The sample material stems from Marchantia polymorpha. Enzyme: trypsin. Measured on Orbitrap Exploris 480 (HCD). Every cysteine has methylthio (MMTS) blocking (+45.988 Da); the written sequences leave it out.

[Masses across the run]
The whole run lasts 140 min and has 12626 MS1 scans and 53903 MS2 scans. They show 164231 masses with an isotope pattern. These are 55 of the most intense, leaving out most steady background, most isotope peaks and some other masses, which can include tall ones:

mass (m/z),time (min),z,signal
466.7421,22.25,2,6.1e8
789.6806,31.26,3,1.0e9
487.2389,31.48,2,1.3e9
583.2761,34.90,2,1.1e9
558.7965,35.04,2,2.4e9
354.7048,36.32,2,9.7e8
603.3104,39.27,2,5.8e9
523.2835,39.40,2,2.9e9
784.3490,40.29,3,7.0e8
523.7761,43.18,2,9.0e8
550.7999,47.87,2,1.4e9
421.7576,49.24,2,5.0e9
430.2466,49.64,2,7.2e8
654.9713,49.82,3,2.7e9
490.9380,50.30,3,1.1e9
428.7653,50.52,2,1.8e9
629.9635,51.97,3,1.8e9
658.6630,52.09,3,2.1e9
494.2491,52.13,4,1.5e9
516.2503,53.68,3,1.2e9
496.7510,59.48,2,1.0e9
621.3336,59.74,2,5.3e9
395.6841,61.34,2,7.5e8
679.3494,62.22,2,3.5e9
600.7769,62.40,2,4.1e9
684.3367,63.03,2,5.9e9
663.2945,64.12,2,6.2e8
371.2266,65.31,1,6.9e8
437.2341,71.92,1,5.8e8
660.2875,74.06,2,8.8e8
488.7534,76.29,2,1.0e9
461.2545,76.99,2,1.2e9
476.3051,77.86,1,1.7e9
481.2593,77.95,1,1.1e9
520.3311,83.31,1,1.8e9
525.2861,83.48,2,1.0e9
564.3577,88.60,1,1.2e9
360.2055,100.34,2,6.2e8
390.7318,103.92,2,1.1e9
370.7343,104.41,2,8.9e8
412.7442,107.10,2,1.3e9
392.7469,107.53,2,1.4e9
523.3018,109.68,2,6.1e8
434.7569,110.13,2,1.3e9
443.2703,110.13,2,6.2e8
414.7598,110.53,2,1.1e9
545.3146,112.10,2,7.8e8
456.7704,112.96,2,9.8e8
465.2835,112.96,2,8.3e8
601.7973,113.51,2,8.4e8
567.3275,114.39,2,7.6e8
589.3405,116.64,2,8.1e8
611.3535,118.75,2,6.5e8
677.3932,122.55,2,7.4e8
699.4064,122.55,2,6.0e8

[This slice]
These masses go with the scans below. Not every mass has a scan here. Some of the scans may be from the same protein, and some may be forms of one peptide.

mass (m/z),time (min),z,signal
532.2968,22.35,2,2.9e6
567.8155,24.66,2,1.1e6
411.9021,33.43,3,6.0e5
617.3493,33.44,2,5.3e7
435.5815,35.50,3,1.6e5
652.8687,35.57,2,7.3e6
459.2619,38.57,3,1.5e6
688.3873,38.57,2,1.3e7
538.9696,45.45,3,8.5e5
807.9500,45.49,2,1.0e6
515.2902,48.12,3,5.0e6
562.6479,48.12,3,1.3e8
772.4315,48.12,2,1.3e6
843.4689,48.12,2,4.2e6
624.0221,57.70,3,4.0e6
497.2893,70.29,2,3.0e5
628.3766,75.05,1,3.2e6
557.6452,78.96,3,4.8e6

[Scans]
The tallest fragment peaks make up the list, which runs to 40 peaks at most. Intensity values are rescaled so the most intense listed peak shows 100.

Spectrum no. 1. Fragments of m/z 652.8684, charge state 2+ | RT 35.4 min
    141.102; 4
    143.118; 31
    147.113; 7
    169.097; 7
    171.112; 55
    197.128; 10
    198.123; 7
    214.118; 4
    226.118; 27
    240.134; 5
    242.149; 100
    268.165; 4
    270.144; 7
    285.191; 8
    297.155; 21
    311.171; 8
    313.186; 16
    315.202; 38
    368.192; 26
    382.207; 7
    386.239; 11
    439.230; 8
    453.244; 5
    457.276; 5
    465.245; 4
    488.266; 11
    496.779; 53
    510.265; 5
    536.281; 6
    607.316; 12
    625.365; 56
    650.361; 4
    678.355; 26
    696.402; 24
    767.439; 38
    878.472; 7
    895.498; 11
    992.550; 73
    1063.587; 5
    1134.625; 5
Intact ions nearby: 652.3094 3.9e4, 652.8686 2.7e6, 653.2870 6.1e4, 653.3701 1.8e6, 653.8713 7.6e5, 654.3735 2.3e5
Matched peaks:
mz,ion
147.113,y1 +K
315.202,y3 +PA
386.239,y4 +A
457.276,y5 +A
625.365,y7 +PA
696.402,y8 +A
767.439,y9 +A
895.498,y10 +Q
992.550,y11 +P
496.779,y11^2+
1063.587,y12 +A
1134.625,y13 +A
171.112,b2 +AV
242.149,b3 +A
313.186,b4 +A
878.472,y10-17
488.266,y11-17^2+
143.118,a2
285.191,a4
141.102,int. AP-28
169.097,int. AP
198.123,int. PQ-28
214.118,int. AAA
226.118,int. PQ
240.134,int. AAP
297.155,int. APQ
311.171,int. AAPA
368.192,int. AAPQ
465.245,int. PQAAP
536.281,int. PQAAPA
Rank 1: AVAAPQAAPAAAPAK (almost certain, 99%)
From: Dihydrolipoamide acetyltransferase component of pyruvate dehydrogenase complex (AXG93_2190s1000, A0A176WGC8)

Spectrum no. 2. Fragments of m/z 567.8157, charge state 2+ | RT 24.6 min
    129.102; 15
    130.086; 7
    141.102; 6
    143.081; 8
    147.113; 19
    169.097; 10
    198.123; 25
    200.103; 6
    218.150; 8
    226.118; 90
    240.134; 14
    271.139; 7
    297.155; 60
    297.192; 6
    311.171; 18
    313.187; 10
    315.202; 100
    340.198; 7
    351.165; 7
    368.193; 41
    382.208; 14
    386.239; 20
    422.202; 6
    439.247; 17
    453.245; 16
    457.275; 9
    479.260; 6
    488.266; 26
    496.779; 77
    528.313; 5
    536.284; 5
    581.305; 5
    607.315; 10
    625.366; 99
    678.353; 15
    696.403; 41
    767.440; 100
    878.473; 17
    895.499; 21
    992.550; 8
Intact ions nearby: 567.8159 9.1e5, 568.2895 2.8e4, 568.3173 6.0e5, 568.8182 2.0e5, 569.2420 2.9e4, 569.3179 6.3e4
Relative to scan 1, the neutral mass is about 170.11 Da lighter. The peaks in common include that scan's y4, y5, y7, y8, y9, y10, y11 and y11^2+. Shifted by that mass: scan 1's b4 to 143.081 (b2 here).
Matched peaks:
mz,ion
147.113,y1 +K
218.150,y2 +A
315.202,y3 +P
386.239,y4 +A
457.275,y5 +A
528.313,y6 +A
625.366,y7 +P
313.187,y7^2+
696.403,y8 +A
767.440,y9 +A
895.499,y10 +Q
992.550,y11 +P
496.779,y11^2+
143.081,b2 +AA
240.134,b3 +P
368.193,b4 +Q
607.315,b7 +AAP
678.353,b8 +A
129.102,y1-18
130.086,y1-17
297.192,y3-18
878.473,y10-17
488.266,y11-17^2+
351.165,b4-17
422.202,b5-17
340.198,a4
141.102,int. AP-28
169.097,int. AP
198.123,int. PQ-28
200.103,int. QA
226.118,int. PQ
271.139,int. QAA
297.155,int. APQ
311.171,int. AAPA
479.260,int. PAAAPA
536.284,int. PQAAPA
Rank 1: AAPQAAPAAAPAK (almost certain, 99%)
From: Dihydrolipoamide acetyltransferase component of pyruvate dehydrogenase complex (AXG93_2190s1000, A0A176WGC8)

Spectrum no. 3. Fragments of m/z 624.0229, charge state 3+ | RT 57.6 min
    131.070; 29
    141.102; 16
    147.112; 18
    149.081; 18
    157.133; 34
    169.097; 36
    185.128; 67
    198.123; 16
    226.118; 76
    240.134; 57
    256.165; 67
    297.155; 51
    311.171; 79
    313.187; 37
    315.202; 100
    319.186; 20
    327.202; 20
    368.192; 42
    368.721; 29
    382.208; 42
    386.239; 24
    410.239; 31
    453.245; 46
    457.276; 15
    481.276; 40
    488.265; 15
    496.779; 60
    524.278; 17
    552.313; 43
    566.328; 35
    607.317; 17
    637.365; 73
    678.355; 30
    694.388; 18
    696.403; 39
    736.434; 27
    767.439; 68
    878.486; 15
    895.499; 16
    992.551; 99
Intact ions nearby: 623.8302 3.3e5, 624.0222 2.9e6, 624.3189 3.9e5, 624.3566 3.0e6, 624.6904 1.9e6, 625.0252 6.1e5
Relative to scan 1, the neutral mass is about 565.32 Da heavier. The peaks in common include that scan's y3, y4, y5, y8, y9, y10, y11 and y11^2+. Moved by the same mass: that scan's b2 to 736.434 (b9 here).
Matched peaks:
mz,ion
147.112,y1 +K
315.202,y3 +PA
386.239,y4 +A
457.276,y5 +A
313.187,y7^2+ +PA
696.403,y8 +A
767.439,y9 +A
895.499,y10 +Q
992.551,y11 +P
496.779,y11^2+
185.128,b2 +IA
256.165,b3 +A
327.202,b4 +A
566.328,b7 +PAA
637.365,b8 +A
736.434,b9 +V
488.265,y11-17^2+
157.133,a2
141.102,int. AP-28
169.097,int. AP
198.123,int. PQ-28
226.118,int. PQ
240.134,int. AAP
297.155,int. APQ
311.171,int. AAAP
368.192,int. AAPQ
410.239,int. PAAAV
481.276,int. PAAAVA
Rank 1: IAAAPAAAVAAPQAAPAAAPAK (almost certain, 99%)
From: Dihydrolipoamide acetyltransferase component of pyruvate dehydrogenase complex (AXG93_2190s1000, A0A176WGC8)

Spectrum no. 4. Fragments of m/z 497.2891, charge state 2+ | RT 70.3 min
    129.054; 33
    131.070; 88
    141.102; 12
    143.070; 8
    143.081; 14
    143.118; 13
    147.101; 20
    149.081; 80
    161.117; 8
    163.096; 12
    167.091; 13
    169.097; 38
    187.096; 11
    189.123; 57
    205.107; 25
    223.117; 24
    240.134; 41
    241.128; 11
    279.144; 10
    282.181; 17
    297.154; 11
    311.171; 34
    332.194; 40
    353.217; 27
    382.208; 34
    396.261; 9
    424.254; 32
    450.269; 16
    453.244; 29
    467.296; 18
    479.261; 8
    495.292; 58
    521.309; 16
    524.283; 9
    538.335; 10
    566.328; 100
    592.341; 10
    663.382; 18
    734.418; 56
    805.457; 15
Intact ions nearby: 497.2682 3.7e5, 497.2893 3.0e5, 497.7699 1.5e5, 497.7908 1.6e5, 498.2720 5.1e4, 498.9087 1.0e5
Matched peaks:
mz,ion
189.123,y2 +AV
169.097,b2 +AP
240.134,b3 +A
353.217,b4 +I
424.254,b5 +A
495.292,b6 +A
566.328,b7 +A
663.382,b8 +P
734.418,b9 +A
805.457,b10 +A
141.102,a2
396.261,a5
467.296,a6
538.335,a7
143.081,int. AA
282.181,int. PAI
311.171,int. AAAP
Rank 1: APAIAAAPAAAV (almost certain, 98%)
From: Dihydrolipoamide acetyltransferase component of pyruvate dehydrogenase complex (AXG93_2190s1000, A0A176WGC8)

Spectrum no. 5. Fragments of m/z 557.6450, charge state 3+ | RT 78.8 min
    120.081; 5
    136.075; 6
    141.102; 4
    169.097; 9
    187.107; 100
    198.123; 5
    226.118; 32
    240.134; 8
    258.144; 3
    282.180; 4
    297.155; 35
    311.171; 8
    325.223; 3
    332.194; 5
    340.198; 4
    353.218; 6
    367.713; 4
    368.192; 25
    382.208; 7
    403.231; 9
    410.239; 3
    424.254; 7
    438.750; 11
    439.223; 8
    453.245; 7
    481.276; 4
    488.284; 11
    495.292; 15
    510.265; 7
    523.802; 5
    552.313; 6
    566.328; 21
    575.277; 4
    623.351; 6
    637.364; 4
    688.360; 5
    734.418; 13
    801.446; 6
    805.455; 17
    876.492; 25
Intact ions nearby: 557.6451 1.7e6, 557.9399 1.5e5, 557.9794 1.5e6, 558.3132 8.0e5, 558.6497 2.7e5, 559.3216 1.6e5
Relative to scan 4, this peptide measures about 677.35 Da heavier. The peaks in common include that scan's b2, b3, b4, b5, b6, b7, b9 and b10.
Matched peaks:
mz,ion
187.107,y2 +PA
258.144,y3 +A
169.097,b2 +AP
240.134,b3 +A
353.218,b4 +I
424.254,b5 +A
495.292,b6 +A
566.328,b7 +A
734.418,b9 +PA
805.455,b10 +A
876.492,b11 +A
311.171,y4-18
141.102,a2
325.223,a4
198.123,int. PQ-28
226.118,int. PQ
282.180,int. PAI
297.155,int. APQ
368.192,int. AAPQ
410.239,int. PAAAV
481.276,int. PAAAVA
Rank 1: APAIAAAPAAAVAAPQAAPA (almost certain, 99%)
From: Dihydrolipoamide acetyltransferase component of pyruvate dehydrogenase complex (AXG93_2190s1000, A0A176WGC8)

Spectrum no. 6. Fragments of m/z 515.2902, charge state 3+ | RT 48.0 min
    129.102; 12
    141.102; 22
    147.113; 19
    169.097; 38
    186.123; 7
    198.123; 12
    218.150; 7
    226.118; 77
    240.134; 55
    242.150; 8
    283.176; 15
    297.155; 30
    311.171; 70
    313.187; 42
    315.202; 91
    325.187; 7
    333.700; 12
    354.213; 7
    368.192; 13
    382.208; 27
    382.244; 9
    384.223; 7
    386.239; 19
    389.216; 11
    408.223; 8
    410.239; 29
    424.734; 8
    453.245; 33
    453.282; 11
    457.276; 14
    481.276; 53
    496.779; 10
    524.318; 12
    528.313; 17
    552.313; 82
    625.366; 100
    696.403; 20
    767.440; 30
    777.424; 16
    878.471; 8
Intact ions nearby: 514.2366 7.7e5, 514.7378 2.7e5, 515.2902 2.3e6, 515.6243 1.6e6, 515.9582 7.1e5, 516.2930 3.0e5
Against scan 1, the neutral mass is about 239.13 Da heavier. The peaks in common include that scan's y1, y3, y4, y5, y7, y8, y9 and y11^2+. Shifted by that mass: that scan's b2 to 410.239 (b5 here), b3 to 481.276 (b6 here), b4 to 552.313 (b7 here).
Matched peaks:
mz,ion
147.113,y1 +K
218.150,y2 +A
315.202,y3 +P
386.239,y4 +A
457.276,y5 +A
528.313,y6 +A
625.366,y7 +P
313.187,y7^2+
696.403,y8 +A
767.440,y9 +A
384.223,y9^2+
496.779,y11^2+ +PQ
169.097,b2 +PA
240.134,b3 +A
311.171,b4 +A
410.239,b5 +V
481.276,b6 +A
552.313,b7 +A
777.424,b9 +PQ
129.102,y1-18
878.471,y10-17
141.102,a2
283.176,a4
382.244,a5
453.282,a6
524.318,a7
198.123,int. PQ-28
226.118,int. PQ
242.150,int. AAV
297.155,int. APQ
368.192,int. AAPQ
408.223,int. PAAAP
Rank 1: PAAAVAAPQAAPAAAPAK (almost certain, 99%)
From: Dihydrolipoamide acetyltransferase component of pyruvate dehydrogenase complex (AXG93_2190s1000, A0A176WGC8)

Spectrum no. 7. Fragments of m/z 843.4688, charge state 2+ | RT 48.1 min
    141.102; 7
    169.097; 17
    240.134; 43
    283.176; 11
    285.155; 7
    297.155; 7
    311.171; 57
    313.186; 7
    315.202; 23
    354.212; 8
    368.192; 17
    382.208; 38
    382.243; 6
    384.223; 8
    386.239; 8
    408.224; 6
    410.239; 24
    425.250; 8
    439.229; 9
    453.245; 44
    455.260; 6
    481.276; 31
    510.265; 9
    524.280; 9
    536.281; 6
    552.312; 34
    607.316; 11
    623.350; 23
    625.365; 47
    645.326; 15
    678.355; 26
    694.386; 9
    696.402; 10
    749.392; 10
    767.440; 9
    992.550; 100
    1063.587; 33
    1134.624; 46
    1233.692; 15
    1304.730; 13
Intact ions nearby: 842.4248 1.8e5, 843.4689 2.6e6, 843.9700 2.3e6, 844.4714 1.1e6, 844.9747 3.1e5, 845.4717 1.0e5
Compared with scan 6, this peptide measures about 142.07 Da heavier. The two peak together, so the shorter may have broken off the longer in the ion source. Recurring here: scan 6's y3, y4, y7, y8 and y9. Moved by the same mass: that scan's b2 to 311.171 (b4 here), b3 to 382.208 (b5 here), b4 to 453.245 (b6 here), b5 to 552.312 (b7 here), b6 to 623.350 (b8 here).
Matched peaks:
mz,ion
315.202,y3 +PAK
386.239,y4 +A
625.365,y7 +PAA
696.402,y8 +A
767.440,y9 +A
992.550,y11 +PQ
1063.587,y12 +A
1134.624,y13 +A
1233.692,y14 +V
1304.730,y15 +A
240.134,b3 +AAP
311.171,b4 +A
382.208,b5 +A
453.245,b6 +A
552.312,b7 +V
623.350,b8 +A
694.386,b9 +A
283.176,a4
354.212,a5
425.250,a6
141.102,int. AP-28
169.097,int. AP
297.155,int. APQ
313.186,int. AAAV
368.192,int. AAPQ
408.224,int. PAAAP
410.239,int. PAAAV
481.276,int. PAAAVA
536.281,int. PQAAPA
Rank 1: AAPAAAVAAPQAAPAAAPAK (almost certain, 98%)
From: Dihydrolipoamide acetyltransferase component of pyruvate dehydrogenase complex (AXG93_2190s1000, A0A176WGC8)

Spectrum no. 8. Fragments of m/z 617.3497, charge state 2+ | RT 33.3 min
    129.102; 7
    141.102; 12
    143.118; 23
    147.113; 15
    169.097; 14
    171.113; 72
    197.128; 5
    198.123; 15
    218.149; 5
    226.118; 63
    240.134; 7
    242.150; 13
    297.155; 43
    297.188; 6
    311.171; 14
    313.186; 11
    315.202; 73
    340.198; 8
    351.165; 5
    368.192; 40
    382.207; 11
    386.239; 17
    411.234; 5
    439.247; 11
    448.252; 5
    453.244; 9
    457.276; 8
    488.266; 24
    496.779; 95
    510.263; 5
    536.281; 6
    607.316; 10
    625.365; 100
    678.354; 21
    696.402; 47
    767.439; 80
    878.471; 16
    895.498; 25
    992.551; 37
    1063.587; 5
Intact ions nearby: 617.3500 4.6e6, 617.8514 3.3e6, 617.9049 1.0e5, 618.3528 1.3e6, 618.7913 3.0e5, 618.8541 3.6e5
Against scan 1, the neutral mass is about 71.04 Da lighter. Shared peaks include that scan's y5, y7, y8, y9, y10, y11, y11^2+ and y12. Moved by the same mass: scan 1's b3 to 171.113 (b2 here), b4 to 242.150 (b3 here).
Matched peaks:
mz,ion
147.113,y1 +K
218.149,y2 +A
315.202,y3 +P
386.239,y4 +A
457.276,y5 +A
625.365,y7 +PA
313.186,y7^2+
696.402,y8 +A
767.439,y9 +A
895.498,y10 +Q
448.252,y10^2+
992.551,y11 +P
496.779,y11^2+
1063.587,y12 +A
171.113,b2 +VA
242.150,b3 +A
129.102,y1-18
878.471,y10-17
488.266,y11-17^2+
143.118,a2
141.102,int. AP-28
169.097,int. AP
198.123,int. PQ-28
226.118,int. PQ
240.134,int. AAP
297.155,int. APQ
311.171,int. AAPA
368.192,int. AAPQ
536.281,int. PQAAPA
Rank 1: VAAPQAAPAAAPAK (almost certain, 99%)
From: Dihydrolipoamide acetyltransferase component of pyruvate dehydrogenase complex (AXG93_2190s1000, A0A176WGC8)

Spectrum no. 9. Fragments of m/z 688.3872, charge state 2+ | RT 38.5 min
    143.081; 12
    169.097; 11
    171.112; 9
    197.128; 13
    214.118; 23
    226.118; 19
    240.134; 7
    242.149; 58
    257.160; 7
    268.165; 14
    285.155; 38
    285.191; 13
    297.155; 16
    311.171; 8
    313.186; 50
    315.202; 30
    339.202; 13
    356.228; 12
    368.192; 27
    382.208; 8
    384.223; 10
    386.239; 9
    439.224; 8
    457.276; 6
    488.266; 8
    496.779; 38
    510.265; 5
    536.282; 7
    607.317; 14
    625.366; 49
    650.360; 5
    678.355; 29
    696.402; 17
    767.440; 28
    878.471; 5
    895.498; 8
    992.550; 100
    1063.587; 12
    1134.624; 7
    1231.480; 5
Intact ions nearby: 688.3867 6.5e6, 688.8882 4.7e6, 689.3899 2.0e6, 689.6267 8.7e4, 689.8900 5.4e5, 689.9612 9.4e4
Against scan 1, this peptide measures about 71.04 Da heavier. Recurring here: that scan's y7, y8, y9, y10, y11, y11^2+, y12 and y13. Shifted by that mass: that scan's b2 to 242.149 (b3 here), b3 to 313.186 (b4 here), b4 to 384.223 (b5 here).
Matched peaks:
mz,ion
315.202,y3 +PAK
386.239,y4 +A
457.276,y5 +A
625.366,y7 +PA
696.402,y8 +A
767.440,y9 +A
895.498,y10 +Q
992.550,y11 +P
496.779,y11^2+
1063.587,y12 +A
1134.624,y13 +A
143.081,b2 +AA
242.149,b3 +V
313.186,b4 +A
384.223,b5 +A
878.471,y10-17
488.266,y11-17^2+
285.191,a4
356.228,a5
169.097,int. AP
171.112,int. AV
214.118,int. AAA
226.118,int. PQ
240.134,int. AAP
297.155,int. APQ
311.171,int. AAPA
339.202,int. VAAP
368.192,int. AAPQ
536.282,int. PQAAPA
Rank 1: AAVAAPQAAPAAAPAK (almost certain, 99%)
From: Dihydrolipoamide acetyltransferase component of pyruvate dehydrogenase complex (AXG93_2190s1000, A0A176WGC8)

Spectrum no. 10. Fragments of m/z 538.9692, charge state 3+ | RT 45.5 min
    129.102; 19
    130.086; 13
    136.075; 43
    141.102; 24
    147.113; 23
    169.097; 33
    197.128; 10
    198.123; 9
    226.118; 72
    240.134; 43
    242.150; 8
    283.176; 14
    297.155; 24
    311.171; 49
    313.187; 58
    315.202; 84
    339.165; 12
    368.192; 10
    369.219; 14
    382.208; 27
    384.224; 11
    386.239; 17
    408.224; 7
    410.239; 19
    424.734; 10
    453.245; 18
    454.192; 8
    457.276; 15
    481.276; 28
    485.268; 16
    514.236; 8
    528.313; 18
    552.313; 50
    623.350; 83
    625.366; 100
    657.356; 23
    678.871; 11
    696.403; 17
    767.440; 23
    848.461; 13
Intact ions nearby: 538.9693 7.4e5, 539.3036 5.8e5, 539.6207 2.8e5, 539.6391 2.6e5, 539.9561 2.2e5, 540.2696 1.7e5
Compared with scan 6, this peptide measures about 71.04 Da heavier. Recurring here: that scan's y4, y5, y6, y7, y7^2+, y8, y9 and y9^2+. Moved by the same mass: scan 6's b2 to 240.134 (b3 here), b3 to 311.171 (b4 here), b4 to 382.208 (b5 here), b5 to 481.276 (b6 here), b6 to 552.313 (b7 here).
Matched peaks:
mz,ion
147.113,y1 +K
315.202,y3 +PA
386.239,y4 +A
457.276,y5 +A
528.313,y6 +A
625.366,y7 +P
313.187,y7^2+
696.403,y8 +A
767.440,y9 +A
384.224,y9^2+
169.097,b2 +AP
240.134,b3 +A
311.171,b4 +A
382.208,b5 +A
481.276,b6 +V
552.313,b7 +A
623.350,b8 +A
848.461,b10 +PQ
129.102,y1-18
130.086,y1-17
141.102,a2
283.176,a4
198.123,int. PQ-28
226.118,int. PQ
242.150,int. AAV
297.155,int. APQ
368.192,int. AAPQ
408.224,int. PAAAP
410.239,int. PAAAV
Rank 1: APAAAVAAPQAAPAAAPAK (almost certain, 99%)
From: Dihydrolipoamide acetyltransferase component of pyruvate dehydrogenase complex (AXG93_2190s1000, A0A176WGC8)

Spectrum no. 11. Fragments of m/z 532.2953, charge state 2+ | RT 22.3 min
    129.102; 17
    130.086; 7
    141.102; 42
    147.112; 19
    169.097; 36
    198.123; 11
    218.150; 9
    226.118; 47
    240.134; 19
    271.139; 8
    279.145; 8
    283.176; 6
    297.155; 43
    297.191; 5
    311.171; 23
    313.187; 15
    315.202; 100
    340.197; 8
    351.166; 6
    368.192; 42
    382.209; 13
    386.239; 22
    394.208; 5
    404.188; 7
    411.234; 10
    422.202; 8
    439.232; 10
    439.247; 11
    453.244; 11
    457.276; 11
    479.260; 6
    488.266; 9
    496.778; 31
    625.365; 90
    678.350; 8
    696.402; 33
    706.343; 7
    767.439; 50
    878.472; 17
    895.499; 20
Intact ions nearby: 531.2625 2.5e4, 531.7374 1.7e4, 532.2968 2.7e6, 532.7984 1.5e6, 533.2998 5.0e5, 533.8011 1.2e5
Compared with scan 2, this peptide measures about 71.04 Da lighter. Shared peaks include that scan's y4, y5, y7, y7^2+, y8, y9, y10 and y11^2+. Shifted by that mass: scan 2's b3 to 169.097 (b2 here), b4 to 297.155 (b3 here).
Matched peaks:
mz,ion
147.112,y1 +K
218.150,y2 +A
315.202,y3 +P
386.239,y4 +A
457.276,y5 +A
625.365,y7 +PA
313.187,y7^2+
696.402,y8 +A
767.439,y9 +A
895.499,y10 +Q
496.778,y11^2+ +P
169.097,b2 +AP
297.155,b3 +Q
368.192,b4 +A
439.232,b5 +A
678.350,b8 +PAA
129.102,y1-18
130.086,y1-17
297.191,y3-18
878.472,y10-17
488.266,y11-17^2+
279.145,b3-18
351.166,b4-17
422.202,b5-17
141.102,a2
340.197,a4
411.234,a5
198.123,int. PQ-28
226.118,int. PQ
240.134,int. AAP
271.139,int. QAA
311.171,int. AAPA
479.260,int. PAAAPA
Rank 1: APQAAPAAAPAK (almost certain, 99%)
From: Dihydrolipoamide acetyltransferase component of pyruvate dehydrogenase complex (AXG93_2190s1000, A0A176WGC8)

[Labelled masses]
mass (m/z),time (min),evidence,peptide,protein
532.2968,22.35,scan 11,APQAAPAAAPAK,Dihydrolipoamide acetyltransferase component of pyruvate dehydrogenase complex (A0A176WGC8)
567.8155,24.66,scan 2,AAPQAAPAAAPAK,Dihydrolipoamide acetyltransferase component of pyruvate dehydrogenase complex (A0A176WGC8)
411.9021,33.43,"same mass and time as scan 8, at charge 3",VAAPQAAPAAAPAK,Dihydrolipoamide acetyltransferase component of pyruvate dehydrogenase complex (A0A176WGC8)
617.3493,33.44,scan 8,VAAPQAAPAAAPAK,Dihydrolipoamide acetyltransferase component of pyruvate dehydrogenase complex (A0A176WGC8)
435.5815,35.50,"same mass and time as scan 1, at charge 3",AVAAPQAAPAAAPAK,Dihydrolipoamide acetyltransferase component of pyruvate dehydrogenase complex (A0A176WGC8)
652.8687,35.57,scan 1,AVAAPQAAPAAAPAK,Dihydrolipoamide acetyltransferase component of pyruvate dehydrogenase complex (A0A176WGC8)
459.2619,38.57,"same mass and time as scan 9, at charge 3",AAVAAPQAAPAAAPAK,Dihydrolipoamide acetyltransferase component of pyruvate dehydrogenase complex (A0A176WGC8)
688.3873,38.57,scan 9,AAVAAPQAAPAAAPAK,Dihydrolipoamide acetyltransferase component of pyruvate dehydrogenase complex (A0A176WGC8)
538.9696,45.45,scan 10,APAAAVAAPQAAPAAAPAK,Dihydrolipoamide acetyltransferase component of pyruvate dehydrogenase complex (A0A176WGC8)
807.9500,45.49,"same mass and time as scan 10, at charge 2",APAAAVAAPQAAPAAAPAK,Dihydrolipoamide acetyltransferase component of pyruvate dehydrogenase complex (A0A176WGC8)
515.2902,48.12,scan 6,PAAAVAAPQAAPAAAPAK,Dihydrolipoamide acetyltransferase component of pyruvate dehydrogenase complex (A0A176WGC8)
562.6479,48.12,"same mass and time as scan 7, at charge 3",AAPAAAVAAPQAAPAAAPAK,Dihydrolipoamide acetyltransferase component of pyruvate dehydrogenase complex (A0A176WGC8)
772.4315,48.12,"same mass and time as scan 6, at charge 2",PAAAVAAPQAAPAAAPAK,Dihydrolipoamide acetyltransferase component of pyruvate dehydrogenase complex (A0A176WGC8)
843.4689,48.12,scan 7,AAPAAAVAAPQAAPAAAPAK,Dihydrolipoamide acetyltransferase component of pyruvate dehydrogenase complex (A0A176WGC8)
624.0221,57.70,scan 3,IAAAPAAAVAAPQAAPAAAPAK,Dihydrolipoamide acetyltransferase component of pyruvate dehydrogenase complex (A0A176WGC8)
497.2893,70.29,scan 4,APAIAAAPAAAV,Dihydrolipoamide acetyltransferase component of pyruvate dehydrogenase complex (A0A176WGC8)
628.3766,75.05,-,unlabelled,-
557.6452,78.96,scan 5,APAIAAAPAAAVAAPQAAPA,Dihydrolipoamide acetyltransferase component of pyruvate dehydrogenase complex (A0A176WGC8)

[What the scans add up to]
- Scans 1, 2, 3, 4, 5, 6, 7, 8, 9, 10 and 11: 11 peptides of Dihydrolipoamide acetyltransferase component of pyruvate dehydrogenase complex (AXG93_2190s1000, A0A176WGC8). These scans cover residues 255-279 of its 514 residues.